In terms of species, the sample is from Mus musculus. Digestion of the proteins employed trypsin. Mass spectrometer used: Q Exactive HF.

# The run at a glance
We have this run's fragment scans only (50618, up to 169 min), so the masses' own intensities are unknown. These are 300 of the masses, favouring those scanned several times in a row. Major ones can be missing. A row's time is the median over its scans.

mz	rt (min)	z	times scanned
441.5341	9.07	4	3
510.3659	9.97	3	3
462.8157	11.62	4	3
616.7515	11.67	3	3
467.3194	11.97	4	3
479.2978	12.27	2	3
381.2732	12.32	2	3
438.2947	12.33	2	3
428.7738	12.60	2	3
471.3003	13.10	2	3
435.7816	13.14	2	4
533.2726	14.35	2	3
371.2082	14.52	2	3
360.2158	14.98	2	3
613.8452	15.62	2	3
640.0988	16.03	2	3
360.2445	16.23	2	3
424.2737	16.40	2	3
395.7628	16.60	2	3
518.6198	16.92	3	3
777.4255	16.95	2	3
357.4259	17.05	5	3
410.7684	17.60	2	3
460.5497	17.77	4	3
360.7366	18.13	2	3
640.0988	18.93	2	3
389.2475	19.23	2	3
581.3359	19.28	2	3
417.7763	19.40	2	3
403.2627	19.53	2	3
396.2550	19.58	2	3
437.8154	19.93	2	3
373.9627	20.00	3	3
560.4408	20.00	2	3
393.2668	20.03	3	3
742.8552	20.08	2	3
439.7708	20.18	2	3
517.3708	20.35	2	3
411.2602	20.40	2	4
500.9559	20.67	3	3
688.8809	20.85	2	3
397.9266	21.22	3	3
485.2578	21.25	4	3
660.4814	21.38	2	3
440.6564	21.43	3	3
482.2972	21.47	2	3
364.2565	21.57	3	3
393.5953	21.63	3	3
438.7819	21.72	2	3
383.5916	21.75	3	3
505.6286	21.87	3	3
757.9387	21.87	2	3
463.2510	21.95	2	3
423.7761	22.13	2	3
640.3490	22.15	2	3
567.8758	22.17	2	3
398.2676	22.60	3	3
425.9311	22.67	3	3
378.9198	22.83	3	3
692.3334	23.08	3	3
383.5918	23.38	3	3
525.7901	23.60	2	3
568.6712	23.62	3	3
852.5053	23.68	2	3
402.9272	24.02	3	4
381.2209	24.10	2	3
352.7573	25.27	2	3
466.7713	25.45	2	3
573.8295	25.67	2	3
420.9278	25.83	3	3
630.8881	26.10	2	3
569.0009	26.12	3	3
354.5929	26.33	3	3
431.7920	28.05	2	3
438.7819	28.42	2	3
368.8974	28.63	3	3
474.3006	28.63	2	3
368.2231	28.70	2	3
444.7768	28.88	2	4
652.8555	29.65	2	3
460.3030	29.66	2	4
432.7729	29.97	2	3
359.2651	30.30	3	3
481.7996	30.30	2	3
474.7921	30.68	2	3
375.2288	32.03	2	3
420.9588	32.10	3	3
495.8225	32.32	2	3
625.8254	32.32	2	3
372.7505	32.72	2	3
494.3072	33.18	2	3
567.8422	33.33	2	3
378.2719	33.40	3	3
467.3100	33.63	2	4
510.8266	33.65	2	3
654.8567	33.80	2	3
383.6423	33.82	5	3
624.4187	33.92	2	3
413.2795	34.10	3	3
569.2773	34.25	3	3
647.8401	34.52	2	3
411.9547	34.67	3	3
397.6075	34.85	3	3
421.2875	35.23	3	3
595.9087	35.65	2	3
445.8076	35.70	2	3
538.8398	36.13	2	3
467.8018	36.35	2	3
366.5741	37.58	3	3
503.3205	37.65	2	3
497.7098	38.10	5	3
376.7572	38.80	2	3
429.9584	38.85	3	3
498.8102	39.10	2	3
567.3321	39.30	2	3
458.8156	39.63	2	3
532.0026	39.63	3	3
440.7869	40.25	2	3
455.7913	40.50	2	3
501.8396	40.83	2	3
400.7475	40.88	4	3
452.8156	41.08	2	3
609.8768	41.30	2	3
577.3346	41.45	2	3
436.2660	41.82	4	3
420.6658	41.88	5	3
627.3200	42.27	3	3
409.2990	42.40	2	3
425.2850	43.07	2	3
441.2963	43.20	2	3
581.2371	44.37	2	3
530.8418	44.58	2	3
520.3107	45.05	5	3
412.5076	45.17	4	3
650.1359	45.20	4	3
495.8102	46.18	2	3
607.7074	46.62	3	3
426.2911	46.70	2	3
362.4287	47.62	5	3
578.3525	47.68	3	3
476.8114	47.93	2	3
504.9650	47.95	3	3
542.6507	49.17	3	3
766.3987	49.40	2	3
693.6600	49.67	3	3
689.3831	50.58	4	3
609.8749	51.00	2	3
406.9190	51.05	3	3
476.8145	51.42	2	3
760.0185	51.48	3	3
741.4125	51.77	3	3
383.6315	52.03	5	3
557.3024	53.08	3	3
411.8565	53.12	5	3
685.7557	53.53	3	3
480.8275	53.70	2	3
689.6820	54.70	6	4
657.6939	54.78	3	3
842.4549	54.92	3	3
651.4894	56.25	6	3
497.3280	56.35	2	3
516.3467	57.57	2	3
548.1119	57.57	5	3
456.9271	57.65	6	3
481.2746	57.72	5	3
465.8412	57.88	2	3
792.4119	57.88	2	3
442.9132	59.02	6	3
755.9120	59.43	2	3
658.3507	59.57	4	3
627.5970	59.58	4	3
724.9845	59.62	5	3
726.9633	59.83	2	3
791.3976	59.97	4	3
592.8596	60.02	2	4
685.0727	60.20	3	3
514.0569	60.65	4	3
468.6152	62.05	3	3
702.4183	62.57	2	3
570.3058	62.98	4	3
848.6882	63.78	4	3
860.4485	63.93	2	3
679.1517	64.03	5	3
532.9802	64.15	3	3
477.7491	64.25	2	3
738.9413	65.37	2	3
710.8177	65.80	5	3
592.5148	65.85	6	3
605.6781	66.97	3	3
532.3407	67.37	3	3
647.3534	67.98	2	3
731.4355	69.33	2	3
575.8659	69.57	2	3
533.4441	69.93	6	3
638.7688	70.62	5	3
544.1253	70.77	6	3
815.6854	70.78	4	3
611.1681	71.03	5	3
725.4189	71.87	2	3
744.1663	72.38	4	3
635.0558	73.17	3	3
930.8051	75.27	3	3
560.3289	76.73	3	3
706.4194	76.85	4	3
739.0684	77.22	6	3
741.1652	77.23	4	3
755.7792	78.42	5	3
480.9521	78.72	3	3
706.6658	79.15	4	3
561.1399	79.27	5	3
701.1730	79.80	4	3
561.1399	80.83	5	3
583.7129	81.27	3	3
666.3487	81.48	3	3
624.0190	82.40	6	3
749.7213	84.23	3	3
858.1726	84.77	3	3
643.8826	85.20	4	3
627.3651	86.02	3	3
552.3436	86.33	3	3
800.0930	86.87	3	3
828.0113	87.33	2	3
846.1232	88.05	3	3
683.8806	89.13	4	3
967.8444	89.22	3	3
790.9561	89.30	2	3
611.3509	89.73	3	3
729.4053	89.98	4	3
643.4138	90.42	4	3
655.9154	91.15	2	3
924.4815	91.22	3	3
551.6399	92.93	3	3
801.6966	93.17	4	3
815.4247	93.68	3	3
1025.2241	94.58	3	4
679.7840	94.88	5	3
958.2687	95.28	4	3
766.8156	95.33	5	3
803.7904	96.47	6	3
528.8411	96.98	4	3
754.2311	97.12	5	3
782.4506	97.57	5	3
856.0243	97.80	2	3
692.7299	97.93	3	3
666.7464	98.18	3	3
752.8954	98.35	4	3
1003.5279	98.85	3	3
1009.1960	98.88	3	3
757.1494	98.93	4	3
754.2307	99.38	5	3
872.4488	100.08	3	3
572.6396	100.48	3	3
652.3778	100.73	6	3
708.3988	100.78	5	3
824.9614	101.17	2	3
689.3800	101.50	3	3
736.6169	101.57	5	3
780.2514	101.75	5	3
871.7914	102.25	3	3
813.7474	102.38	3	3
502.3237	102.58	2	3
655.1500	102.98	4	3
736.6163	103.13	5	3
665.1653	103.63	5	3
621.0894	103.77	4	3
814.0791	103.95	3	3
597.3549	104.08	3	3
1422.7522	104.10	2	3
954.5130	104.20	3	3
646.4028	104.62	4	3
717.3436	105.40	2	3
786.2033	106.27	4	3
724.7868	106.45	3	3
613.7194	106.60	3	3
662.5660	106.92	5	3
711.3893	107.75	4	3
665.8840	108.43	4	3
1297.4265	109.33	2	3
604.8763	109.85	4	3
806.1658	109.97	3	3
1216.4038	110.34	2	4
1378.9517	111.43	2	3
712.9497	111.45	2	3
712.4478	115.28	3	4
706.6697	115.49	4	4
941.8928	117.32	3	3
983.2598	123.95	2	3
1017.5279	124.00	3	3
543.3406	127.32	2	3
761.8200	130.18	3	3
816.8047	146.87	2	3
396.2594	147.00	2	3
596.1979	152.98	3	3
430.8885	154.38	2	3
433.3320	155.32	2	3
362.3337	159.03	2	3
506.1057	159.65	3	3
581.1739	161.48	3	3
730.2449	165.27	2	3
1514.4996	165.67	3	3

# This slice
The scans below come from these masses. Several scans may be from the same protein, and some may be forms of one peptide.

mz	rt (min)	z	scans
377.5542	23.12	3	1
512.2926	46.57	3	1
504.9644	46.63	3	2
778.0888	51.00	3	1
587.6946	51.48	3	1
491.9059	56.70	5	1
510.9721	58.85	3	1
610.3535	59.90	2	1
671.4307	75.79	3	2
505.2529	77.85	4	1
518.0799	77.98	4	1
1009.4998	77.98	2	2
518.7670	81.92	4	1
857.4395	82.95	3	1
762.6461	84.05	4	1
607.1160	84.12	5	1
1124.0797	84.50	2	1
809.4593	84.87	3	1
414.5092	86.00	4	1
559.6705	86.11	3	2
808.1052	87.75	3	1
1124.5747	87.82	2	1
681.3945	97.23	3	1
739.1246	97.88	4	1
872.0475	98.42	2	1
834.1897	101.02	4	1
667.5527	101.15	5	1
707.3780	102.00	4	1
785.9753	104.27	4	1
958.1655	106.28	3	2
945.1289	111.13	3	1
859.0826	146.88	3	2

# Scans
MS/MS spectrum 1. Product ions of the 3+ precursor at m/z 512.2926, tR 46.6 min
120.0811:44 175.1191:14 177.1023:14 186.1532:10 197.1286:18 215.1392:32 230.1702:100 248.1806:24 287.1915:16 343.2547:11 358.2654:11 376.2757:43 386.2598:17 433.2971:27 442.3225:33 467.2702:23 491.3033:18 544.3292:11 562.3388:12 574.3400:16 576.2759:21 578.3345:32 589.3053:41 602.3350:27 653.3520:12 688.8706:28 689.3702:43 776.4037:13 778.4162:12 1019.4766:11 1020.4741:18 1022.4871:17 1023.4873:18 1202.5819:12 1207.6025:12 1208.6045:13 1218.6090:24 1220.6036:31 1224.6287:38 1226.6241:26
Candidate peptides:
  [TMT6plex]-GVSEIVHEGK[TMT6plex] plus a sodium ion in place of a proton (+21.982 Da), site not determined | 0.90
Interpreted peaks:
| m/z | ion |
|---|---|
| 230.17 | tag ion |
| 287.19 | b1 |
| 358.27 | a2 |
| 376.28 | y1 |
| 386.26 | b2 |
| 433.30 | y2 |
| 467.27 | y6^2 |
| 574.34 | a4 |
| 602.34 | b4 |

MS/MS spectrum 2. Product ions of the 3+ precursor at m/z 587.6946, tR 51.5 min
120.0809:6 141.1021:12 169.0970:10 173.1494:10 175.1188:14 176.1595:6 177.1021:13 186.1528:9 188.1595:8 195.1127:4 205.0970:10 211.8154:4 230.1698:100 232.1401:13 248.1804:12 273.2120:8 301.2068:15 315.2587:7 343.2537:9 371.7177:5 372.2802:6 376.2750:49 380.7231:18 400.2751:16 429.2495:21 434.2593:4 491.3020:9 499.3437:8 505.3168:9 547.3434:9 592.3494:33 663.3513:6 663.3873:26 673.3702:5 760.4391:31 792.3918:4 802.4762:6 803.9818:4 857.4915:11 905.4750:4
Candidate peptides:
  [TMT6plex]-AVVK[TMT6plex]LEGDN[Deamidated]K[TMT6plex] | 0.99
Interpreted peaks:
| m/z | ion |
|---|---|
| 230.17 | tag ion |
| 273.21 | a1 |
| 301.21 | b1 |
| 372.28 | a2 |
| 376.28 | y1 |
| 400.28 | b2 |
| 491.30 | y2 |
| 499.34 | b3 |
| 663.35 | y4 |
| 792.39 | y5 |
| 905.48 | y6 |

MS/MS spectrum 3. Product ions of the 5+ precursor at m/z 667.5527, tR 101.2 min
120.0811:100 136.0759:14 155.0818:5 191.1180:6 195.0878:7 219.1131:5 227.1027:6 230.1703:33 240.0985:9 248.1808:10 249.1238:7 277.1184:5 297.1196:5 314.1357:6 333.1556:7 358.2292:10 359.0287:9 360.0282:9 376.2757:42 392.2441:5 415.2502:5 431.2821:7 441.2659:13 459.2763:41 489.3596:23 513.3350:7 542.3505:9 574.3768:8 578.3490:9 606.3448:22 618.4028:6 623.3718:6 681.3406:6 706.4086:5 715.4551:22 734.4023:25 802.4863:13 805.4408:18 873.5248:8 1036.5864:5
Candidate peptides:
  [TMT6plex]-AGTFQAFEQFGQQLLAHGHYASPEIK[TMT6plex] | 0.90
Interpreted peaks:
| m/z | ion |
|---|---|
| 120.08 | Imm-F |
| 136.08 | Imm-Y |
| 191.12 | AF-CO internal |
| 195.09 | HG internal |
| 219.11 | AF internal |
| 227.10 | PE internal |
| 230.17 | tag ion |
| 249.12 | TF internal |
| 277.12 | FE internal |
| 314.14 | SPE internal |
| 333.16 | QFG internal |
| 358.23 | b2 |
| 376.28 | y1 |
| 431.28 | a3 |
| 441.27 | b3-H2O |
| 459.28 | b3 |
| 489.36 | y2 |
| 578.35 | a4 |
| 606.34 | b4 |
| 618.40 | y3 |
| 706.41 | a5 |
| 715.46 | y4 |
| 734.40 | b5 |
| 802.49 | y5 |
| 805.44 | b6 |
| 873.52 | y6 |
| 1036.59 | y7 |

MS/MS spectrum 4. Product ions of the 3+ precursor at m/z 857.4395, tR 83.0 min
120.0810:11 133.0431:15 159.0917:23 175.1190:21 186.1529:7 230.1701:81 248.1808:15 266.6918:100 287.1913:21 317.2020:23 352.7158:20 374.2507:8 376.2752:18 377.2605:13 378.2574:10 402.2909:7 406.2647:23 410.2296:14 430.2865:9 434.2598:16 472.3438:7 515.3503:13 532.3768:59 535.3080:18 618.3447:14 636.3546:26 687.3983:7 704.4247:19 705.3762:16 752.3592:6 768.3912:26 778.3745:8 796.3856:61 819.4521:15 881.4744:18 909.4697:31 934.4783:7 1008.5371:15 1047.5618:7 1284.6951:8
Candidate peptides:
  [TMT6plex]-GFTTC[Carbamidomethyl]IVTNNWLDDGDK[TMT6plex]R | 0.99
Interpreted peaks:
| m/z | ion |
|---|---|
| 120.08 | Imm-F |
| 133.04 | Imm-C(cam) |
| 159.09 | Imm-W |
| 175.12 | y1 |
| 230.17 | tag ion |
| 266.69 | y2^2 |
| 287.19 | b1 |
| 352.72 | y4^2 |
| 406.26 | a2 |
| 410.23 | y5^2 |
| 434.26 | b2 |
| 515.35 | y2-NH3 |
| 532.38 | y2 |
| 535.31 | b3 |
| 618.34 | b4-H2O |
| 636.35 | b4 |
| 687.40 | y4-NH3 |
| 704.42 | y4 |
| 768.39 | a5 |
| 778.37 | b5-H2O |
| 796.39 | b5 |
| 819.45 | y5 |
| 881.47 | a6 |
| 909.47 | b6 |
| 934.48 | y6 |
| 1008.54 | b7 |
| 1047.56 | y7 |

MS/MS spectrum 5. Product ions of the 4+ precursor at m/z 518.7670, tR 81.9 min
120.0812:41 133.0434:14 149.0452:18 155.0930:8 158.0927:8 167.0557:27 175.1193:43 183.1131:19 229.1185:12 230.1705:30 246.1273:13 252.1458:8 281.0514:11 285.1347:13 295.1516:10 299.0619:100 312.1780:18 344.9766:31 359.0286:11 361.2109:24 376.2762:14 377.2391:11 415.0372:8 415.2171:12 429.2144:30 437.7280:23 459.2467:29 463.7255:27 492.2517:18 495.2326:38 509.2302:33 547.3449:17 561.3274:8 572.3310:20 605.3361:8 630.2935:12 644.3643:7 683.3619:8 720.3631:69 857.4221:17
Candidate peptides:
  [TMT6plex]-MMLDHC[Carbamidomethyl]LELQLFHR | 0.99
Interpreted peaks:
| m/z | ion |
|---|---|
| 120.08 | Imm-F |
| 133.04 | Imm-C(cam) |
| 158.09 | y1-NH3 |
| 175.12 | y1 |
| 229.12 | LD internal |
| 230.17 | tag ion |
| 285.13 | FH internal |
| 295.15 | y2-NH3 |
| 312.18 | y2 |
| 361.21 | b1 |
| 429.21 | b5^2 |
| 459.25 | y3 |
| 492.25 | b2 |
| 509.23 | b6^2 |
| 572.33 | y4 |
| 605.34 | b3 |
| 630.29 | b8^2 |
| 683.36 | y5-NH3 |
| 720.36 | b4 |
| 857.42 | b5 |

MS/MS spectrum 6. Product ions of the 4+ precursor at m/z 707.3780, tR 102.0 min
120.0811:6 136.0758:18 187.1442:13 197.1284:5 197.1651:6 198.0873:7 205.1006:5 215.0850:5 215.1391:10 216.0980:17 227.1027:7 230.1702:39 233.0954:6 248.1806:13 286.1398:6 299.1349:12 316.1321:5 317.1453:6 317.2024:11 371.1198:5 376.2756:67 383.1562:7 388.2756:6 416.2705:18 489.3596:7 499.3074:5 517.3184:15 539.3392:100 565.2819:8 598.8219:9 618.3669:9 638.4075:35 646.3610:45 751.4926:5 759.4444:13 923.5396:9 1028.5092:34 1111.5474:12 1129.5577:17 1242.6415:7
Candidate peptides:
  [TMT6plex]-SVTELN[Ammonia-loss]GDTITNTMTLGDIVYK[TMT6plex] | 0.70
Interpreted peaks:
| m/z | ion |
|---|---|
| 136.08 | Imm-Y |
| 187.14 | TI-CO internal |
| 197.13 | TI-H2O internal |
| 198.09 | TN-H2O internal |
| 205.10 | TM-CO internal |
| 215.09 | TM-H2O internal |
| 215.14 | TI internal |
| 216.10 | TN internal |
| 230.17 | tag ion |
| 233.10 | TM internal |
| 286.14 | LGD internal |
| 299.13 | TNT-H2O internal |
| 317.15 | TNT internal |
| 317.20 | b1 |
| 371.12 | N[Ammonia-loss]GDT internal |
| 376.28 | y1 |
| 383.16 | LN[Ammonia-loss]GD internal |
| 388.28 | a2 |
| 416.27 | b2 |
| 499.31 | b3-H2O |
| 517.32 | b3 |
| 539.34 | y2 |
| 618.37 | a4 |
| 638.41 | y3 |
| 646.36 | b4 |
| 751.49 | y4 |
| 759.44 | b5 |
| 923.54 | y6 |
| 1028.51 | b8 |
| 1111.55 | b9-H2O |
| 1129.56 | b9 |
| 1242.64 | b10 |

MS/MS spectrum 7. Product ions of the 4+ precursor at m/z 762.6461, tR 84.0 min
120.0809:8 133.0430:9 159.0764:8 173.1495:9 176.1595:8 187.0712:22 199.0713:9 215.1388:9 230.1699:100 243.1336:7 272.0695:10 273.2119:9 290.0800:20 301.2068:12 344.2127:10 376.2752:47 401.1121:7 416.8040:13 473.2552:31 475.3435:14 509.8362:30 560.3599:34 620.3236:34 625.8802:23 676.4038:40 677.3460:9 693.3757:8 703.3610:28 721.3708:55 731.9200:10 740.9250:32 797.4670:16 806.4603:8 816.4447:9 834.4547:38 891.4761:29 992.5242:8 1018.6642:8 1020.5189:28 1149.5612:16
Candidate peptides:
  [TMT6plex]-NEFTLGEEC[Carbamidomethyl]ELETM[Oxidation]TGEK[TMT6plex]VK[TMT6plex] | 0.99
Interpreted peaks:
| m/z | ion |
|---|---|
| 120.08 | Imm-F |
| 133.04 | Imm-C(cam) |
| 159.08 | TG internal |
| 187.07 | GE internal |
| 215.14 | TL internal |
| 230.17 | tag ion |
| 243.13 | EL internal |
| 272.07 | EC[Carbamidomethyl]-H2O internal |
| 290.08 | EC[Carbamidomethyl] internal |
| 344.21 | b1 |
| 376.28 | y1 |
| 416.80 | y3^2 |
| 473.26 | b2 |
| 475.34 | y2 |
| 509.84 | y5^2 |
| 560.36 | y6^2 |
| 620.32 | b3 |
| 693.38 | a4 |
| 703.36 | b4-H2O |
| 721.37 | b4 |
| 806.46 | a5 |
| 816.44 | b5-H2O |
| 834.45 | b5 |
| 891.48 | b6 |
| 992.52 | a7 |
| 1018.66 | y5 |
| 1020.52 | b7 |
| 1149.56 | b8 |

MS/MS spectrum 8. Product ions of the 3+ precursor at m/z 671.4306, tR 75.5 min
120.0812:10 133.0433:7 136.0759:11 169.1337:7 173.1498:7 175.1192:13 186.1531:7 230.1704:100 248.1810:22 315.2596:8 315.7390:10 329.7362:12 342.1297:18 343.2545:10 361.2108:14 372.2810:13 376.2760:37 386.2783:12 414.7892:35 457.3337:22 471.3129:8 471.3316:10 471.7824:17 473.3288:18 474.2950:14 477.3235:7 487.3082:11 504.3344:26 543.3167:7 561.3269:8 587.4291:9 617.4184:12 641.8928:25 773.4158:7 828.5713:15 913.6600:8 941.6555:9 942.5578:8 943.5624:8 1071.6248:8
Candidate peptides:
  [TMT6plex]-K[TMT6plex]AIGLPEDLIQK[TMT6plex] | 0.99
Interpreted peaks:
| m/z | ion |
|---|---|
| 230.17 | tag ion |
| 329.74 | b2^2 |
| 342.13 | PED internal |
| 376.28 | y1 |
| 386.28 | b3^2 |
| 414.79 | b4^2 |
| 471.33 | b5^2 |
| 487.31 | y2-NH3 |
| 504.33 | y2 |
| 587.43 | b1 |
| 617.42 | y3 |
| 641.89 | b8^2 |
| 828.57 | b4 |
| 913.66 | a5 |
| 941.66 | b5 |
| 1071.62 | y7 |

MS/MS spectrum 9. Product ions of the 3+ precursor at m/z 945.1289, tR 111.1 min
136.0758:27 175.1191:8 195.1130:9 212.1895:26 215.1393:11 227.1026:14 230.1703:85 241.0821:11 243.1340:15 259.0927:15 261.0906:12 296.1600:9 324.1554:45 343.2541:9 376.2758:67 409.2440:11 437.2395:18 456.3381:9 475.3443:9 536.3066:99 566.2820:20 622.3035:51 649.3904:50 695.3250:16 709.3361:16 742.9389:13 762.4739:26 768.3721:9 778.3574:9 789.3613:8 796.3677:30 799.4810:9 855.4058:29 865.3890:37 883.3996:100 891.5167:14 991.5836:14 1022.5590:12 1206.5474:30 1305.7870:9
Candidate peptides:
  [TMT6plex]-GYGDSSSPPEIEEYAMELLC[Carbamidomethyl]K[TMT6plex] | 0.99
Interpreted peaks:
| m/z | ion |
|---|---|
| 136.08 | Imm-Y |
| 195.11 | PP internal |
| 215.14 | EI-CO internal |
| 227.10 | PE internal |
| 230.17 | tag ion |
| 241.08 | EE-H2O internal |
| 243.13 | EI internal |
| 259.09 | EE internal |
| 261.09 | ME internal |
| 324.16 | PPE internal |
| 376.28 | y1 |
| 437.24 | PPEI internal |
| 536.31 | y2 |
| 566.28 | PPEIE internal |
| 622.30 | b4 |
| 649.39 | y3 |
| 695.33 | PPEIEE internal |
| 709.34 | b5 |
| 762.47 | y4 |
| 768.37 | a6 |
| 778.36 | b6-H2O |
| 796.37 | b6 |
| 855.41 | a7 |
| 865.39 | b7-H2O |
| 883.40 | b7 |
| 891.52 | y5 |
| 1022.56 | y6 |
| 1206.55 | b10 |

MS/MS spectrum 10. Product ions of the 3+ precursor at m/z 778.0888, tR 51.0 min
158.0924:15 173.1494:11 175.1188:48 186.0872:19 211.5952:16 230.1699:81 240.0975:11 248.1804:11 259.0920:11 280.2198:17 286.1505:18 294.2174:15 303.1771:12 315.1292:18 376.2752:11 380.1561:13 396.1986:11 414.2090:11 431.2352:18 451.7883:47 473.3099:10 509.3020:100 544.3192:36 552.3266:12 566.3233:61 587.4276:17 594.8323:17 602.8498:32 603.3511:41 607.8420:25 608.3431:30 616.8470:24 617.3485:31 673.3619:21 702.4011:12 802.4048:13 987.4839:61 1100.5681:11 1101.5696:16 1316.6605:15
Candidate peptides:
  [TMT6plex]-K[TMT6plex]LSDDNTIGQEEIQQR | 0.99
Interpreted peaks:
| m/z | ion |
|---|---|
| 158.09 | y1-NH3 |
| 175.12 | y1 |
| 186.09 | GQ internal |
| 230.17 | tag ion |
| 259.09 | EE internal |
| 286.15 | y2-NH3 |
| 294.22 | b1^2 |
| 303.18 | y2 |
| 315.13 | GQE internal |
| 414.21 | y3-NH3 |
| 431.24 | y3 |
| 451.79 | b4^2 |
| 509.30 | b5^2 |
| 544.32 | y4 |
| 566.32 | b6^2 |
| 587.43 | b1 |
| 607.84 | b7-H2O^2 |
| 608.34 | b7-H2O^2+i |
| 616.85 | b7^2 |
| 617.35 | b7^2+i |
| 673.36 | y5 |
| 802.40 | y6 |
| 987.48 | y8 |
| 1100.57 | y9 |

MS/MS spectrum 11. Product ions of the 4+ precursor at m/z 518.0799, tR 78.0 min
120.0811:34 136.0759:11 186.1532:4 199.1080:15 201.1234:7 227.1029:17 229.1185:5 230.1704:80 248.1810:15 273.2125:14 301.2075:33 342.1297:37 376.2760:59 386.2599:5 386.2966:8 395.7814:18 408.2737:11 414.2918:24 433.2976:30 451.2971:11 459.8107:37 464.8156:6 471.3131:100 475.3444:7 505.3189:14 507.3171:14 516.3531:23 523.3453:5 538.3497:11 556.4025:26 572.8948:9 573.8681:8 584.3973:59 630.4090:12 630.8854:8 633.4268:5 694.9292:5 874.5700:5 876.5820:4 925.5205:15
Candidate peptides:
  [TMT6plex]-AIGLPEDLIQK[TMT6plex]GK[TMT6plex] | 0.99
Interpreted peaks:
| m/z | ion |
|---|---|
| 199.11 | PE-CO internal |
| 201.12 | DL-CO internal |
| 227.10 | PE internal |
| 229.12 | DL internal |
| 230.17 | tag ion |
| 273.21 | a1 |
| 301.21 | b1 |
| 342.13 | PED internal |
| 376.28 | y1 |
| 386.30 | a2 |
| 395.78 | y3^2 |
| 414.29 | b2 |
| 433.30 | y2 |
| 451.30 | y4-NH3^2 |
| 459.81 | y4^2 |
| 471.31 | b3 |
| 516.35 | y5^2 |
| 556.40 | a4 |
| 572.89 | y6^2 |
| 584.40 | b4 |
| 630.41 | y7^2 |
| 694.93 | y8^2 |
| 925.52 | b7 |

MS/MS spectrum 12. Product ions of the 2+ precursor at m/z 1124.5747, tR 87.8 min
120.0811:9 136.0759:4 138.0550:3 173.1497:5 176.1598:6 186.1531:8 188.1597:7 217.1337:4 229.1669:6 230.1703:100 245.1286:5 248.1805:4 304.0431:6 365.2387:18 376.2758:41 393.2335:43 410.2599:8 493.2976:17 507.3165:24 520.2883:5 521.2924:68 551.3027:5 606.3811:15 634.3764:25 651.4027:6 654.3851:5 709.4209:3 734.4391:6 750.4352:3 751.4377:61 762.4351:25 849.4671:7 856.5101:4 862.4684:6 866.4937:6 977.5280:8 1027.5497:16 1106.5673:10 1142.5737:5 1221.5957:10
Candidate peptides:
  [TMT6plex]-YQLQSQEN[Deamidated]FEPFMK[TMT6plex] | 0.99
Interpreted peaks:
| m/z | ion |
|---|---|
| 120.08 | Imm-F |
| 136.08 | Imm-Y |
| 217.13 | PF-CO internal |
| 230.17 | tag ion |
| 245.13 | PF internal |
| 365.24 | a1 |
| 376.28 | y1 |
| 393.23 | b1 |
| 493.30 | a2 |
| 507.32 | y2 |
| 521.29 | b2 |
| 606.38 | a3 |
| 634.38 | b3 |
| 654.39 | y3 |
| 734.44 | a4 |
| 751.44 | y4 |
| 762.44 | b4 |
| 849.47 | b5 |
| 862.47 | y5-H2O |
| 977.53 | b6 |
| 1027.55 | y6 |
| 1106.57 | b7 |
| 1142.57 | y7 |
| 1221.60 | b8 |

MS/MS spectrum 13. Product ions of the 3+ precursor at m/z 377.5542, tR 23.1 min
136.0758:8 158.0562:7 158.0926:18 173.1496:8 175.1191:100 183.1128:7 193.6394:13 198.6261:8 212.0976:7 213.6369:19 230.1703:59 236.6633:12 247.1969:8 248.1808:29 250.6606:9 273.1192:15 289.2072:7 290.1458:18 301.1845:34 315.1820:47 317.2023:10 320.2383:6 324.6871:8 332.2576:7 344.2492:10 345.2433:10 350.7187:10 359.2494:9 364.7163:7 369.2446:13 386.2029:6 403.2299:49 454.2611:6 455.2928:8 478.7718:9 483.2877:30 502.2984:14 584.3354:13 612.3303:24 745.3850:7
Candidate peptides:
  [TMT6plex]-RNEVLDR | 0.99
Interpreted peaks:
| m/z | ion |
|---|---|
| 158.09 | y1-NH3 |
| 175.12 | y1 |
| 193.64 | b1^2 |
| 230.17 | tag ion |
| 250.66 | b2^2 |
| 273.12 | y2-NH3 |
| 290.15 | y2 |
| 315.18 | b3^2 |
| 364.72 | b4^2 |
| 386.20 | y3-NH3 |
| 403.23 | y3 |
| 478.77 | b6^2 |
| 483.29 | b2-NH3 |
| 502.30 | y4 |
| 612.33 | b3-NH3 |
| 745.39 | y6 |

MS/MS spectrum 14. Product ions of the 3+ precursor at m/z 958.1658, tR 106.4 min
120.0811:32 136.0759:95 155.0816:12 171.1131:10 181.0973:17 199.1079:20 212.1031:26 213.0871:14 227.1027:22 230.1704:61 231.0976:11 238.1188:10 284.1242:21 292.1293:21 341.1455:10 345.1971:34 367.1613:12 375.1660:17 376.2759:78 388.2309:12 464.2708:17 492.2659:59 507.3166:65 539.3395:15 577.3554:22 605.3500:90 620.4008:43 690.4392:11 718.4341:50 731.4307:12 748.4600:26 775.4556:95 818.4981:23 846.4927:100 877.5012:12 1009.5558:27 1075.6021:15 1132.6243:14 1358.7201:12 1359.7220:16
Candidate peptides:
  [TMT6plex]-DFLLGAYQTEFPEGPTEQLMK[TMT6plex] | 0.99
Interpreted peaks:
| m/z | ion |
|---|---|
| 120.08 | Imm-F |
| 136.08 | Imm-Y |
| 155.08 | GP internal |
| 171.11 | LG internal |
| 181.10 | PT-H2O internal |
| 199.11 | PT internal |
| 213.09 | TE-H2O internal |
| 227.10 | PE internal |
| 230.17 | tag ion |
| 231.10 | TE internal |
| 284.12 | PEG internal |
| 292.13 | YQ internal |
| 345.20 | b1 |
| 376.28 | y1 |
| 464.27 | a2 |
| 492.27 | b2 |
| 507.32 | y2 |
| 577.36 | a3 |
| 605.35 | b3 |
| 620.40 | y3 |
| 690.44 | a4 |
| 718.43 | b4 |
| 731.43 | y4-NH3 |
| 748.46 | y4 |
| 775.46 | b5 |
| 818.50 | a6 |
| 846.49 | b6 |
| 877.50 | y5 |
| 1009.56 | b7 |
| 1075.60 | y7 |
| 1132.62 | y8 |
| 1358.72 | y10 |
| 1359.72 | y10+i |

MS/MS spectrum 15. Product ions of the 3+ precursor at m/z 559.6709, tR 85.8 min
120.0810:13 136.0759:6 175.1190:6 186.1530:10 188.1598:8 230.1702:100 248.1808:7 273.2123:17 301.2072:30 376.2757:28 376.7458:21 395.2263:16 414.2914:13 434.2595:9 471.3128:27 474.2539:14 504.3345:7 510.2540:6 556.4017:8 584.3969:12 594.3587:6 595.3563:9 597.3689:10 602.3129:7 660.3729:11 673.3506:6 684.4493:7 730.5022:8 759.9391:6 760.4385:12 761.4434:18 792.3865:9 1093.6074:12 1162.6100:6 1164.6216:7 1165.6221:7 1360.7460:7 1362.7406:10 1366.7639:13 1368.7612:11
Compared with scan 11, this peptide measures about 392.30 Da lighter. Shared peaks include that scan's b1, b2, b3, b4 and y1. Shifted by that mass, divided by the ion's charge: scan 11's y7^2 to 434.26 (y5^2 here).
Candidate peptides:
  [TMT6plex]-AIGLPEDLIQK[TMT6plex] with a sodium ion in place of a proton (+21.982 Da); the site is not settled | 0.90
Interpreted peaks:
| m/z | ion |
|---|---|
| 230.17 | tag ion |
| 273.21 | a1 |
| 301.21 | b1 |
| 376.28 | y1 |
| 414.29 | b2 |
| 434.26 | y5^2 |
| 471.31 | b3 |
| 504.33 | y2 |
| 556.40 | a4 |
| 584.40 | b4 |
| 730.50 | y4 |
| 1093.61 | y7 |

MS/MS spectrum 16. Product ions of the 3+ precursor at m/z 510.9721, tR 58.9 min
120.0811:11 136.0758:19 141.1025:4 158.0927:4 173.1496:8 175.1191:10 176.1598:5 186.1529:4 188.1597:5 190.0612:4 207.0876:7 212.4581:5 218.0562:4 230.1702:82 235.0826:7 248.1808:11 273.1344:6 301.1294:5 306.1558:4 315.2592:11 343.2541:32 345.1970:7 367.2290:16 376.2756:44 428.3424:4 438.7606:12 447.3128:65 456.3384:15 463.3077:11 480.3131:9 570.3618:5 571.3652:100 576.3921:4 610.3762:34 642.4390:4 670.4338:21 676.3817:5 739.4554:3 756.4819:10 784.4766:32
Candidate peptides:
  [TMT6plex]-LIDVNHYAK[TMT6plex] | 0.99
Interpreted peaks:
| m/z | ion |
|---|---|
| 136.08 | Imm-Y |
| 230.17 | tag ion |
| 273.13 | HY-CO internal |
| 301.13 | HY internal |
| 315.26 | a1 |
| 343.25 | b1 |
| 376.28 | y1 |
| 428.34 | a2 |
| 447.31 | y2 |
| 456.34 | b2 |
| 571.37 | b3 |
| 610.38 | y3 |
| 642.44 | a4 |
| 670.43 | b4 |
| 756.48 | a5 |
| 784.48 | b5 |

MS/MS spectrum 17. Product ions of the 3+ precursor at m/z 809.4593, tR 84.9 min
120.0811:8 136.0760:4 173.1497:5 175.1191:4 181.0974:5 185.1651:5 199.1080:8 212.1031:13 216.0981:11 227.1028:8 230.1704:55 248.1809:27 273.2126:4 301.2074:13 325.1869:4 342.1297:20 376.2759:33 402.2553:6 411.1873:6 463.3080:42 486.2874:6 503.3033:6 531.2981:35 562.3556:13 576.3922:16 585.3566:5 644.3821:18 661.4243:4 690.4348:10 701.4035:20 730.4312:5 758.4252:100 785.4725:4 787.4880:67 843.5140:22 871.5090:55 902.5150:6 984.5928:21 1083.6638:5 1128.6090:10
Candidate peptides:
  [TMT6plex]-ATEIGGILVNTPEDPNLSK[TMT6plex] | 0.99
Interpreted peaks:
| m/z | ion |
|---|---|
| 181.10 | TP-H2O internal |
| 199.11 | TP internal |
| 212.10 | PN internal |
| 216.10 | NT internal |
| 227.10 | PE internal |
| 230.17 | tag ion |
| 273.21 | a1 |
| 301.21 | b1 |
| 325.19 | PNL internal |
| 342.13 | PED internal |
| 376.28 | y1 |
| 402.26 | b2 |
| 463.31 | y2 |
| 503.30 | a3 |
| 531.30 | b3 |
| 576.39 | y3 |
| 644.38 | b4 |
| 690.43 | y4 |
| 701.40 | b5 |
| 730.43 | a6 |
| 758.43 | b6 |
| 787.49 | y5 |
| 843.51 | a7 |
| 871.51 | b7 |
| 902.52 | y6 |
| 984.59 | b8 |
| 1083.66 | b9 |
| 1128.61 | y8 |

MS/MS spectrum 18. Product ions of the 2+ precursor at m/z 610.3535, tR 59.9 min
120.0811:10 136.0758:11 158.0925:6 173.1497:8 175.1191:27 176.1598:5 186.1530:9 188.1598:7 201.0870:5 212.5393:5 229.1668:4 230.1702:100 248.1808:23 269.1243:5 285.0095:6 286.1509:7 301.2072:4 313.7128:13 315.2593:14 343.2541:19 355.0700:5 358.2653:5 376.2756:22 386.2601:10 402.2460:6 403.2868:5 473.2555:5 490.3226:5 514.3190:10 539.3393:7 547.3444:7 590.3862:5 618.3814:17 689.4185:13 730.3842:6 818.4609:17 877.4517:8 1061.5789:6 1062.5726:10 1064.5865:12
Candidate peptides:
  [TMT6plex]-LFGAAEVQR | 0.99
Interpreted peaks:
| m/z | ion |
|---|---|
| 120.08 | Imm-F |
| 158.09 | y1-NH3 |
| 175.12 | y1 |
| 230.17 | tag ion |
| 286.15 | y2-NH3 |
| 315.26 | a1 |
| 343.25 | b1 |
| 402.25 | y3 |
| 490.32 | b2 |
| 547.34 | b3 |
| 590.39 | a4 |
| 618.38 | b4 |
| 689.42 | b5 |
| 730.38 | y7 |
| 818.46 | b6 |
| 877.45 | y8 |

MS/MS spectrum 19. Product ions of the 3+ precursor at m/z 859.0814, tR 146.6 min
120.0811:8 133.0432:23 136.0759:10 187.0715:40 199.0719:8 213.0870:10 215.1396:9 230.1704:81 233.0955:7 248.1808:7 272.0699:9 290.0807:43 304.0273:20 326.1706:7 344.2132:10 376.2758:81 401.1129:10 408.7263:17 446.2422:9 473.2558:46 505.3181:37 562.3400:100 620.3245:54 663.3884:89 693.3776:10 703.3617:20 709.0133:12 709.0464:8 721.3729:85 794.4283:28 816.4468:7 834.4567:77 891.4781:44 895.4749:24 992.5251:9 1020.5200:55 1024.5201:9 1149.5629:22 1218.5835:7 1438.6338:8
Compared with scan 7, this peptide measures about 472.33 Da lighter. The peaks in common include that scan's b2, b3, b4, b5, b6, b7, b8 and y1.
Candidate peptides:
  [TMT6plex]-NEFTLGEEC[Carbamidomethyl]ELETMTGEK[TMT6plex] | 0.99
Interpreted peaks:
| m/z | ion |
|---|---|
| 120.08 | Imm-F |
| 133.04 | Imm-C(cam) |
| 187.07 | GE internal |
| 215.14 | TL internal |
| 230.17 | tag ion |
| 233.10 | TM internal |
| 272.07 | EC[Carbamidomethyl]-H2O internal |
| 290.08 | EC[Carbamidomethyl] internal |
| 344.21 | b1 |
| 376.28 | y1 |
| 473.26 | b2 |
| 505.32 | y2 |
| 562.34 | y3 |
| 620.32 | b3 |
| 663.39 | y4 |
| 693.38 | a4 |
| 703.36 | b4-H2O |
| 721.37 | b4 |
| 794.43 | y5 |
| 816.45 | b5-H2O |
| 834.46 | b5 |
| 891.48 | b6 |
| 895.47 | y6 |
| 992.53 | a7 |
| 1020.52 | b7 |
| 1024.52 | y7 |
| 1149.56 | b8 |
| 1438.63 | b10 |

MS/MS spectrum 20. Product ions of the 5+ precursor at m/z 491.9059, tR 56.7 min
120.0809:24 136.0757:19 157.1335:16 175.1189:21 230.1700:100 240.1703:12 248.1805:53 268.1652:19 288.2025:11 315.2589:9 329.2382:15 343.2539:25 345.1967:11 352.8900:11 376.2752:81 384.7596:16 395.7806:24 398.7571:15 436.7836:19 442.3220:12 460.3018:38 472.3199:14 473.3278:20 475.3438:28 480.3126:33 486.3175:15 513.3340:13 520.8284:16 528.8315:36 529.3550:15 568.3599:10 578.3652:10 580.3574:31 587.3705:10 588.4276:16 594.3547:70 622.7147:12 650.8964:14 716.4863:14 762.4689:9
Candidate peptides:
  [TMT6plex]-DIK[TMT6plex]GVSEIVHEGK[TMT6plex]K[TMT6plex] | 0.99
Interpreted peaks:
| m/z | ion |
|---|---|
| 230.17 | tag ion |
| 345.20 | b1 |
| 352.89 | y5^3 |
| 376.28 | y1 |
| 395.78 | y3^2 |
| 436.78 | b4^2 |
| 460.30 | y4^2 |
| 486.32 | b5^2 |
| 520.83 | b6-H2O^2 |
| 528.83 | y5^2 |
| 578.37 | y6^2 |
| 594.35 | b7^2 |
| 650.90 | b8^2 |

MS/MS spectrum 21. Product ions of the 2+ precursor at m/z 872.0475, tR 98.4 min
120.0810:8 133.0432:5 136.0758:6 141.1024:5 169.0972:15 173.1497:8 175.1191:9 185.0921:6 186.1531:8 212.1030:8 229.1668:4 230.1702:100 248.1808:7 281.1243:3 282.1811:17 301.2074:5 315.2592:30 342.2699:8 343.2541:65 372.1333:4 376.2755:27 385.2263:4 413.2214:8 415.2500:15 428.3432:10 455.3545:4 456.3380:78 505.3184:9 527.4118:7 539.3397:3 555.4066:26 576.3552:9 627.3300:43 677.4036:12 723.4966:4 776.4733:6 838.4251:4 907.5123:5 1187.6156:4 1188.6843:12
Candidate peptides:
  [TMT6plex]-ILVPALMVTAEK[TMT6plex] | 0.99
Interpreted peaks:
| m/z | ion |
|---|---|
| 141.10 | PA-CO internal |
| 169.10 | PA internal |
| 230.17 | tag ion |
| 282.18 | PAL internal |
| 315.26 | a1 |
| 343.25 | b1 |
| 376.28 | y1 |
| 413.22 | PALM internal |
| 428.34 | a2 |
| 456.34 | b2 |
| 505.32 | y2 |
| 527.41 | a3 |
| 555.41 | b3 |
| 576.36 | y3 |
| 677.40 | y4 |
| 723.50 | b5 |
| 776.47 | y5 |
| 907.51 | y6 |
| 1188.68 | y9 |

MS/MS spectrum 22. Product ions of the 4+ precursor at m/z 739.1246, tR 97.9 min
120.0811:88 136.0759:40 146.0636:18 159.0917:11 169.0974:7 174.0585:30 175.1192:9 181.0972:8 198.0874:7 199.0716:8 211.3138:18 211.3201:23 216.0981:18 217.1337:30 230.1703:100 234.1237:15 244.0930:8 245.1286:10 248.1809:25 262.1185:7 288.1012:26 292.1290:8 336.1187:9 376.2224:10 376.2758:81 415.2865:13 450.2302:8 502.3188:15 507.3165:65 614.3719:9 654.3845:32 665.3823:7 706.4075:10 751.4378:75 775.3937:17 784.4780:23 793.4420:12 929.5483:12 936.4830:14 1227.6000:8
Against scan 12, the neutral mass is about 705.33 Da heavier. The peaks in common include scan 12's y1, y2, y3 and y4.
Candidate peptides:
  [Acetyl]-MNFSGK[TMT6plex]YQLQSQENFEPFMK[TMT6plex] | 0.90
Interpreted peaks:
| m/z | ion |
|---|---|
| 120.08 | Imm-F |
| 136.08 | Imm-Y |
| 146.06 | a1 |
| 174.06 | b1 |
| 198.09 | QS-H2O internal |
| 216.10 | QS internal |
| 217.13 | PF-CO internal |
| 230.17 | tag ion |
| 234.12 | NF-CO internal |
| 244.09 | EN internal |
| 245.13 | PF internal |
| 262.12 | NF internal |
| 288.10 | b2 |
| 292.13 | YQ internal |
| 376.22 | y4^2 |
| 376.28 | y1 |
| 415.29 | GK[TMT6plex] internal |
| 502.32 | SGK[TMT6plex] internal |
| 507.32 | y2 |
| 654.38 | y3 |
| 665.38 | SGK[TMT6plex]Y internal |
| 706.41 | GK[TMT6plex]YQ internal |
| 751.44 | y4 |
| 936.48 | b6 |
| 1227.60 | b8 |
Probable second peptide in the scan: [TMT6plex]-AIAELGIYPAVDPLDSTSR (3+, m/z 739.74): y1 175.12, y4 450.23, b4 614.37, y7 775.39, b6 784.48

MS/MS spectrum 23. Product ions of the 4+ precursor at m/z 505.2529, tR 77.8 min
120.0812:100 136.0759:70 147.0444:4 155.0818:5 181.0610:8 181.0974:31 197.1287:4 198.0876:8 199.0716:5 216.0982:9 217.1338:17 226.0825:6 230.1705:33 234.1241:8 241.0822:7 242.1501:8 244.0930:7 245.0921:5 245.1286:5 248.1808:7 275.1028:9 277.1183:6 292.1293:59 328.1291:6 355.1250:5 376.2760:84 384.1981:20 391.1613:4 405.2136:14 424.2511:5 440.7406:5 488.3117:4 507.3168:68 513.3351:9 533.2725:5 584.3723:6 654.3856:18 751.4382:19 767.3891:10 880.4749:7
Against scan 12, this peptide measures about 230.15 Da lighter. The peaks in common include that scan's y1, y2, y3 and y4.
Candidate peptides:
  YQLQSQENFEPFMK[TMT6plex] | 0.99
Interpreted peaks:
| m/z | ion |
|---|---|
| 120.08 | Imm-F |
| 136.08 | Imm-Y |
| 198.09 | QS-H2O internal |
| 216.10 | QS internal |
| 217.13 | PF-CO internal |
| 226.08 | EN-H2O internal |
| 230.17 | tag ion |
| 242.15 | QL internal |
| 244.09 | EN internal |
| 245.13 | PF internal |
| 275.10 | b2-NH3 |
| 277.12 | FE internal |
| 292.13 | b2 |
| 376.28 | y1 |
| 391.16 | ENF internal |
| 405.21 | b3 |
| 440.74 | y5^2 |
| 507.32 | y2 |
| 533.27 | b4 |
| 654.39 | y3 |
| 751.44 | y4 |
| 880.47 | y5 |

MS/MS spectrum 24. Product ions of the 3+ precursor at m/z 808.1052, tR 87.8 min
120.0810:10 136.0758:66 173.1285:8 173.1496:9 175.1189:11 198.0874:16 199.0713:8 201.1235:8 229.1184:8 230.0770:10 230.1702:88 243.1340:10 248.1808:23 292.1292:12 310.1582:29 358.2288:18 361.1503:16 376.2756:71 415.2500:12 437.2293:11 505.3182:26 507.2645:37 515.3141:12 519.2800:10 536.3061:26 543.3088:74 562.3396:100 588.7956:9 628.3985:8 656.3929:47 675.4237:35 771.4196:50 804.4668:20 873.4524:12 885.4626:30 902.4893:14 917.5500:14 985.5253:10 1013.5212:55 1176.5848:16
Candidate peptides:
  [TMT6plex]-QGQIDNQYQSLLELGEK[TMT6plex] picked at isotope +1 | 0.90
Interpreted peaks:
| m/z | ion |
|---|---|
| 136.08 | Imm-Y |
| 173.13 | SL-CO internal |
| 201.12 | SL internal |
| 229.12 | ID internal |
| 230.08 | DN internal |
| 230.17 | tag ion |
| 243.13 | LE internal |
| 292.13 | QY internal |
| 358.23 | b1 |
| 376.28 | y1 |
| 415.25 | b2 |
| 505.32 | y2 |
| 515.31 | a3 |
| 543.31 | b3 |
| 562.34 | y3 |
| 628.40 | a4 |
| 656.39 | b4 |
| 675.42 | y4 |
| 771.42 | b5 |
| 804.47 | y5 |
| 885.46 | b6 |
| 917.55 | y6 |
| 985.53 | a7 |
| 1013.52 | b7 |
| 1176.58 | b8 |

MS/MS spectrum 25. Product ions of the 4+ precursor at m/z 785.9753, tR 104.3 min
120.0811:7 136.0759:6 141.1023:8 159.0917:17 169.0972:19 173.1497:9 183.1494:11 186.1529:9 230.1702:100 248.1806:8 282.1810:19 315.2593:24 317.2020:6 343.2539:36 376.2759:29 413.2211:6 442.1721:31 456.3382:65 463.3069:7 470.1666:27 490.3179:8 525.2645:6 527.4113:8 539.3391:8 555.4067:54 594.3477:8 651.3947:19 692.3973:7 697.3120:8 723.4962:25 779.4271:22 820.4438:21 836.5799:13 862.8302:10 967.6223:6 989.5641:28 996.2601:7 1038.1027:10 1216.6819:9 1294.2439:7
Relative to scan 21, this peptide measures about 1397.79 Da heavier. Shared peaks include scan 21's b1, b2, b3, b5 and y1.
Candidate peptides:
  [TMT6plex]-ILVPALMVTAEK[TMT6plex]DIVLRPEMSK[TMT6plex] | 0.99
Interpreted peaks:
| m/z | ion |
|---|---|
| 141.10 | PA-CO internal |
| 169.10 | PA internal |
| 230.17 | tag ion |
| 282.18 | PAL internal |
| 315.26 | a1 |
| 343.25 | b1 |
| 376.28 | y1 |
| 413.22 | PALM internal |
| 456.34 | b2 |
| 463.31 | y2 |
| 527.41 | a3 |
| 555.41 | b3 |
| 594.35 | y3 |
| 651.39 | y9^2 |
| 692.40 | y14^3 |
| 723.50 | b5 |
| 820.44 | y5 |
| 836.58 | b6 |
| 862.83 | y19^3 |
| 967.62 | b7 |
| 1038.10 | y14^2 |

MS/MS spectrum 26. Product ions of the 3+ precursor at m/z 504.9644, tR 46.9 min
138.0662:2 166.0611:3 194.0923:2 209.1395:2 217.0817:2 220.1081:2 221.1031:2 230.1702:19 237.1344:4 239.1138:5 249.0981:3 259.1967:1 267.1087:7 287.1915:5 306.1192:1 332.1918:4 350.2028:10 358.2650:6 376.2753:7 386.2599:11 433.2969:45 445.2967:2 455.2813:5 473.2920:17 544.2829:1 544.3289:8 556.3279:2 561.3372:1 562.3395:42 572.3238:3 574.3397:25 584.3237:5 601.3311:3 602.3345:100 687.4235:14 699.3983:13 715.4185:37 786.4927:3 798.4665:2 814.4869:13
Compared with scan 1, the neutral mass is about 21.98 Da lighter. Shared peaks include scan 1's b1, b2, b4, y1 and y2.
Candidate peptides:
  [TMT6plex]-GVSEIVHEGK[TMT6plex] | 0.99
Interpreted peaks:
| m/z | ion |
|---|---|
| 209.14 | VH-CO internal |
| 217.08 | SE internal |
| 230.17 | tag ion |
| 237.13 | VH internal |
| 239.11 | HE-CO internal |
| 249.10 | HE-H2O internal |
| 259.20 | a1 |
| 267.11 | HE internal |
| 287.19 | b1 |
| 350.20 | y4^2 |
| 358.27 | a2 |
| 376.28 | y1 |
| 386.26 | b2 |
| 433.30 | y2 |
| 445.30 | a3 |
| 455.28 | b3-H2O |
| 473.29 | b3 |
| 544.33 | y3-H2O |
| 562.34 | y3 |
| 574.34 | a4 |
| 584.32 | b4-H2O |
| 602.33 | b4 |
| 687.42 | a5 |
| 699.40 | y4 |
| 715.42 | b5 |
| 786.49 | a6 |
| 798.47 | y5 |
| 814.49 | b6 |

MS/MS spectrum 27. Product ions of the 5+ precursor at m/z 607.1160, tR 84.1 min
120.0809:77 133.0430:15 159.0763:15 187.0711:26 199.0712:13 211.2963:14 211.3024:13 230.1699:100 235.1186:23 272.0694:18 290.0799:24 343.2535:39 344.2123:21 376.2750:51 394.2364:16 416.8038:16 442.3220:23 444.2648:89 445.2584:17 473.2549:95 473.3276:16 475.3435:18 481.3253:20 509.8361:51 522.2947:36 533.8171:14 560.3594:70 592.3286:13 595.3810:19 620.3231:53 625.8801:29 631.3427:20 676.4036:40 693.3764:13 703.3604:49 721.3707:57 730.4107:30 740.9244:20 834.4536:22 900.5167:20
Against scan 7, this peptide measures about 16.01 Da lighter. The peaks in common include scan 7's b3, b4, b5, y1, y2, y3^2, y5^2 and y6^2.
Candidate peptides:
  [TMT6plex]-NEFTLGEEC[Carbamidomethyl]ELETMTGEK[TMT6plex]VK[TMT6plex] | 0.99
Interpreted peaks:
| m/z | ion |
|---|---|
| 120.08 | Imm-F |
| 133.04 | Imm-C(cam) |
| 159.08 | TG internal |
| 187.07 | GE internal |
| 230.17 | tag ion |
| 272.07 | EC[Carbamidomethyl]-H2O internal |
| 290.08 | EC[Carbamidomethyl] internal |
| 344.21 | b1 |
| 376.28 | y1 |
| 416.80 | y3^2 |
| 445.26 | a2 |
| 473.25 | b2 |
| 475.34 | y2 |
| 481.33 | y4^2 |
| 509.84 | y5^2 |
| 560.36 | y6^2 |
| 592.33 | a3 |
| 620.32 | b3 |
| 625.88 | y7^2 |
| 676.40 | y8^2 |
| 693.38 | a4 |
| 703.36 | b4-H2O |
| 721.37 | b4 |
| 740.92 | y9^2 |
| 834.45 | b5 |

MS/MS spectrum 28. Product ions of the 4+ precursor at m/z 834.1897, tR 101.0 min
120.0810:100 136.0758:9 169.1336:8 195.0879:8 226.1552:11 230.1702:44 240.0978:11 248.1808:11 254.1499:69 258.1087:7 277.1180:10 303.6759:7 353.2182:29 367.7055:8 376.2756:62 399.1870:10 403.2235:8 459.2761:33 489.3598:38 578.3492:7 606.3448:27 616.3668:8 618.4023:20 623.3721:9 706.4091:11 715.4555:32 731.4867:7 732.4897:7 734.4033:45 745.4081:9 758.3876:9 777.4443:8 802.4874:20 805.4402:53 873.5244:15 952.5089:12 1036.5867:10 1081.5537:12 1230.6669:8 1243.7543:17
The same neutral mass as scan 3, at another charge and at about the same time. Shared peaks include scan 3's b6, y1, y2, y3, y4, y5, y6 and y7.
Candidate peptides:
  [TMT6plex]-AGTFQAFEQFGQQLLAHGHYASPEIK[TMT6plex] | 0.99
Interpreted peaks:
| m/z | ion |
|---|---|
| 120.08 | Imm-F |
| 136.08 | Imm-Y |
| 195.09 | HG internal |
| 230.17 | tag ion |
| 240.10 | EQ-H2O internal |
| 258.11 | EQ internal |
| 277.12 | FE internal |
| 376.28 | y1 |
| 459.28 | b3 |
| 489.36 | y2 |
| 578.35 | a4 |
| 606.34 | b4 |
| 618.40 | y3 |
| 706.41 | a5 |
| 715.46 | y4 |
| 734.40 | b5 |
| 777.44 | a6 |
| 802.49 | y5 |
| 805.44 | b6 |
| 873.52 | y6 |
| 952.51 | b7 |
| 1036.59 | y7 |
| 1081.55 | b8 |
| 1230.67 | y9 |

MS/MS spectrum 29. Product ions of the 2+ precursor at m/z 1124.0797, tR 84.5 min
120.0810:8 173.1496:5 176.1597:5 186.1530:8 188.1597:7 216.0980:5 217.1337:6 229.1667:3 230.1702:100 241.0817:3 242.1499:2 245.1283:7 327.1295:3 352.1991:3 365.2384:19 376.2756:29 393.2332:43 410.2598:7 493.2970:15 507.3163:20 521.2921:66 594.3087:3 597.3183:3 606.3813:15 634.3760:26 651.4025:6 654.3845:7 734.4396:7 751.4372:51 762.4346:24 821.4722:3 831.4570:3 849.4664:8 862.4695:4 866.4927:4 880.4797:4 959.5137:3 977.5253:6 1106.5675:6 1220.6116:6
Relative to scan 23, this peptide measures about 229.16 Da heavier. Recurring here: scan 23's y1, y2, y3, y4 and y5. Shifted by that mass: scan 23's b2 to 521.29, b3 to 634.38, b4 to 762.43.
Candidate peptides:
  [TMT6plex]-YQLQSQENFEPFMK[TMT6plex] | 0.99
Interpreted peaks:
| m/z | ion |
|---|---|
| 120.08 | Imm-F |
| 216.10 | QS internal |
| 217.13 | PF-CO internal |
| 230.17 | tag ion |
| 242.15 | QL internal |
| 245.13 | PF internal |
| 365.24 | a1 |
| 376.28 | y1 |
| 393.23 | b1 |
| 493.30 | a2 |
| 507.32 | y2 |
| 521.29 | b2 |
| 606.38 | a3 |
| 634.38 | b3 |
| 654.38 | y3 |
| 734.44 | a4 |
| 751.44 | y4 |
| 762.43 | b4 |
| 821.47 | a5 |
| 831.46 | b5-H2O |
| 849.47 | b5 |
| 862.47 | y5-H2O |
| 880.48 | y5 |
| 959.51 | b6-H2O |
| 977.53 | b6 |
| 1106.57 | b7 |
| 1220.61 | b8 |

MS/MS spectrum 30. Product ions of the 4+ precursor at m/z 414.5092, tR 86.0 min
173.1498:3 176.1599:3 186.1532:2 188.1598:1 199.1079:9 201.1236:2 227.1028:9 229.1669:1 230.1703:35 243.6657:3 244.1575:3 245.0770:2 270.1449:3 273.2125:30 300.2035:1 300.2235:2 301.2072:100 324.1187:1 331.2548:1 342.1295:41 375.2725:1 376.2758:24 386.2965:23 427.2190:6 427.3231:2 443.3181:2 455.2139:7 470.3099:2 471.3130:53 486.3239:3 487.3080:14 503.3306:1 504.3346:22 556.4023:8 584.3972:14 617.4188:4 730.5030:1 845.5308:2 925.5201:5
Compared with scan 15, the neutral mass is about 21.98 Da lighter. The peaks in common include scan 15's b1, b3, b4, y1, y2 and y4.
Candidate peptides:
  [TMT6plex]-AIGLPEDLIQK[TMT6plex] | 0.99
Interpreted peaks:
| m/z | ion |
|---|---|
| 199.11 | PE-CO internal |
| 227.10 | PE internal |
| 230.17 | tag ion |
| 244.16 | y2-NH3^2 |
| 245.08 | ED internal |
| 273.21 | a1 |
| 301.21 | b1 |
| 324.12 | PED-H2O internal |
| 342.13 | PED internal |
| 376.28 | y1 |
| 386.30 | a2 |
| 443.32 | a3 |
| 455.21 | LPED internal |
| 471.31 | b3 |
| 486.32 | y2-H2O |
| 487.31 | y2-NH3 |
| 504.33 | y2 |
| 556.40 | a4 |
| 584.40 | b4 |
| 617.42 | y3 |
| 730.50 | y4 |
| 845.53 | y5 |
| 925.52 | b7 |

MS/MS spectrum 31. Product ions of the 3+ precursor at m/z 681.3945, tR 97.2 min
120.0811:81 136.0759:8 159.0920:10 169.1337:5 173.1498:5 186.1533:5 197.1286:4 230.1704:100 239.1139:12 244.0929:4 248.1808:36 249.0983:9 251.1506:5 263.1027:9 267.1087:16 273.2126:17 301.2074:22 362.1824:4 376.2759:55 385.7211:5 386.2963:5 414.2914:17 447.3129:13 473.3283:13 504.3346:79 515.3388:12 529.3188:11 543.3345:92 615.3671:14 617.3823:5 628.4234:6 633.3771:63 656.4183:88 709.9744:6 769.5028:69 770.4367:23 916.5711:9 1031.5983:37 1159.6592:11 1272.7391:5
Candidate peptides:
  [TMT6plex]-ALELLFDQLHEGAK[TMT6plex] | 0.99
Interpreted peaks:
| m/z | ion |
|---|---|
| 120.08 | Imm-F |
| 230.17 | tag ion |
| 239.11 | HE-CO internal |
| 244.09 | DQ internal |
| 249.10 | HE-H2O internal |
| 251.15 | LH internal |
| 263.10 | FD internal |
| 267.11 | HE internal |
| 273.21 | a1 |
| 301.21 | b1 |
| 376.28 | y1 |
| 385.72 | y5^2 |
| 386.30 | a2 |
| 414.29 | b2 |
| 447.31 | y2 |
| 504.33 | y3 |
| 515.34 | a3 |
| 543.33 | b3 |
| 615.37 | y4-H2O |
| 628.42 | a4 |
| 633.38 | y4 |
| 656.42 | b4 |
| 769.50 | b5 |
| 770.44 | y5 |
| 916.57 | b6 |
| 1031.60 | b7 |
| 1159.66 | b8 |
| 1272.74 | b9 |

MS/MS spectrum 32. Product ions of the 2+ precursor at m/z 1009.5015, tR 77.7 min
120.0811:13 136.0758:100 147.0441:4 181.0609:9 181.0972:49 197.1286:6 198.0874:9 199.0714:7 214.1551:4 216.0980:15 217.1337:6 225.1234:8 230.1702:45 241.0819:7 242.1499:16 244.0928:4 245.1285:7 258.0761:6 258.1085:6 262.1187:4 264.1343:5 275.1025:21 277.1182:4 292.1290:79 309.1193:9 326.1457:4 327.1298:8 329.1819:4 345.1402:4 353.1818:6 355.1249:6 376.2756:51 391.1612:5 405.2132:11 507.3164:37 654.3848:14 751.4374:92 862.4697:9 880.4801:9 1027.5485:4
The same neutral mass as scan 23, at another charge and at about the same time. Shared peaks include that scan's b2, b3, y1, y2, y3, y4 and y5.
Candidate peptides:
  YQLQSQENFEPFMK[TMT6plex] | 0.99
Interpreted peaks:
| m/z | ion |
|---|---|
| 120.08 | Imm-F |
| 136.08 | Imm-Y |
| 198.09 | QS-H2O internal |
| 214.16 | QL-CO internal |
| 216.10 | QS internal |
| 217.13 | PF-CO internal |
| 230.17 | tag ion |
| 242.15 | QL internal |
| 244.09 | EN internal |
| 245.13 | PF internal |
| 258.11 | QE internal |
| 262.12 | NF internal |
| 264.13 | a2 |
| 275.10 | b2-NH3 |
| 277.12 | FE internal |
| 292.13 | b2 |
| 327.13 | SQE-H2O internal |
| 329.18 | LQS internal |
| 345.14 | SQE internal |
| 376.28 | y1 |
| 391.16 | ENF internal |
| 405.21 | b3 |
| 507.32 | y2 |
| 654.38 | y3 |
| 751.44 | y4 |
| 862.47 | y5-H2O |
| 880.48 | y5 |
| 1027.55 | y6 |

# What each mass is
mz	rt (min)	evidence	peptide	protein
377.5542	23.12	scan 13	[TMT6plex]-RNEVLDR	Sptan1
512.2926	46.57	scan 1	[TMT6plex]-GVSEIVHEGK[TMT6plex] + a sodium ion in place of a proton (+21.982 Da) (site open)	Fabp1
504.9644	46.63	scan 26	[TMT6plex]-GVSEIVHEGK[TMT6plex]	Fabp1
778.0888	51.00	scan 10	[TMT6plex]-K[TMT6plex]LSDDNTIGQEEIQQR	Sptan1
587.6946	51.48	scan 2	[TMT6plex]-AVVK[TMT6plex]LEGDN[Deamidated]K[TMT6plex]	Fabp1
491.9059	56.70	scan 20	[TMT6plex]-DIK[TMT6plex]GVSEIVHEGK[TMT6plex]K[TMT6plex]	Fabp1
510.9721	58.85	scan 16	[TMT6plex]-LIDVNHYAK[TMT6plex]	Sptan1
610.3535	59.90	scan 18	[TMT6plex]-LFGAAEVQR	Sptan1
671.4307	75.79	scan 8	[TMT6plex]-K[TMT6plex]AIGLPEDLIQK[TMT6plex]	Fabp1
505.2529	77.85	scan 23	YQLQSQENFEPFMK[TMT6plex]	Fabp1
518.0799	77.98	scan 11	[TMT6plex]-AIGLPEDLIQK[TMT6plex]GK[TMT6plex]	Fabp1
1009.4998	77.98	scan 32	YQLQSQENFEPFMK[TMT6plex]	Fabp1
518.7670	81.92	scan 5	[TMT6plex]-MMLDHC[Carbamidomethyl]LELQLFHR	Sptan1
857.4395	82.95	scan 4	[TMT6plex]-GFTTC[Carbamidomethyl]IVTNNWLDDGDK[TMT6plex]R	Ephx2
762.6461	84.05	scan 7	[TMT6plex]-NEFTLGEEC[Carbamidomethyl]ELETM[Oxidation]TGEK[TMT6plex]VK[TMT6plex]	Fabp1
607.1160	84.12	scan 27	[TMT6plex]-NEFTLGEEC[Carbamidomethyl]ELETMTGEK[TMT6plex]VK[TMT6plex]	Fabp1
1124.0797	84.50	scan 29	[TMT6plex]-YQLQSQENFEPFMK[TMT6plex]	Fabp1
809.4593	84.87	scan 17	[TMT6plex]-ATEIGGILVNTPEDPNLSK[TMT6plex]	Ephx2
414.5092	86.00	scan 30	[TMT6plex]-AIGLPEDLIQK[TMT6plex]	Fabp1
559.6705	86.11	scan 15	[TMT6plex]-AIGLPEDLIQK[TMT6plex] + a sodium ion in place of a proton (+21.982 Da) (site open)	Fabp1
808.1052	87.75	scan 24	[TMT6plex]-QGQIDNQYQSLLELGEK[TMT6plex] picked at isotope +1	a variant or close relative of Sptan1
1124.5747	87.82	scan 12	[TMT6plex]-YQLQSQEN[Deamidated]FEPFMK[TMT6plex]	Fabp1
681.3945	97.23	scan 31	[TMT6plex]-ALELLFDQLHEGAK[TMT6plex]	Pcmt1
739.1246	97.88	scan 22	[Acetyl]-MNFSGK[TMT6plex]YQLQSQENFEPFMK[TMT6plex]	Fabp1
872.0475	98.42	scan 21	[TMT6plex]-ILVPALMVTAEK[TMT6plex]	Ephx2
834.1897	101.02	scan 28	[TMT6plex]-AGTFQAFEQFGQQLLAHGHYASPEIK[TMT6plex]	Sptan1
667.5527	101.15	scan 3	[TMT6plex]-AGTFQAFEQFGQQLLAHGHYASPEIK[TMT6plex]	Sptan1
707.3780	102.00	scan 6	[TMT6plex]-SVTELN[Ammonia-loss]GDTITNTMTLGDIVYK[TMT6plex] (uncertain)	Fabp1, if the peptide is right
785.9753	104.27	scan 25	[TMT6plex]-ILVPALMVTAEK[TMT6plex]DIVLRPEMSK[TMT6plex]	Ephx2
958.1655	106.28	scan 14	[TMT6plex]-DFLLGAYQTEFPEGPTEQLMK[TMT6plex]	Ephx2
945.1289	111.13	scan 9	[TMT6plex]-GYGDSSSPPEIEEYAMELLC[Carbamidomethyl]K[TMT6plex]	Ephx2
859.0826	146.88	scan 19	[TMT6plex]-NEFTLGEEC[Carbamidomethyl]ELETMTGEK[TMT6plex]	Fabp1

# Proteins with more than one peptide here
- Scans 1, 2, 7, 8, 11, 12, 15, 19, 20, 22, 23, 26, 27, 29, 30 and 32: 10 peptides of Fatty acid-binding protein, liver (Fabp1, P12710). These scans cover residues 1-47 and 61-90 of its 127 residues. Scan 6 may belong here too.
- Scans 3, 5, 10, 13, 16, 18, 24 and 28: 7 peptides of Spectrin alpha chain, non-erythrocytic 1 (Sptan1, P16546) or of its close relatives.
- Scans 4, 9, 14, 17, 21 and 25: 6 peptides of Bifunctional epoxide hydrolase 2 (Ephx2, P34914). These scans cover residues 35-55, 116-133, 293-313, 421-439 and 483-504 of its 554 residues.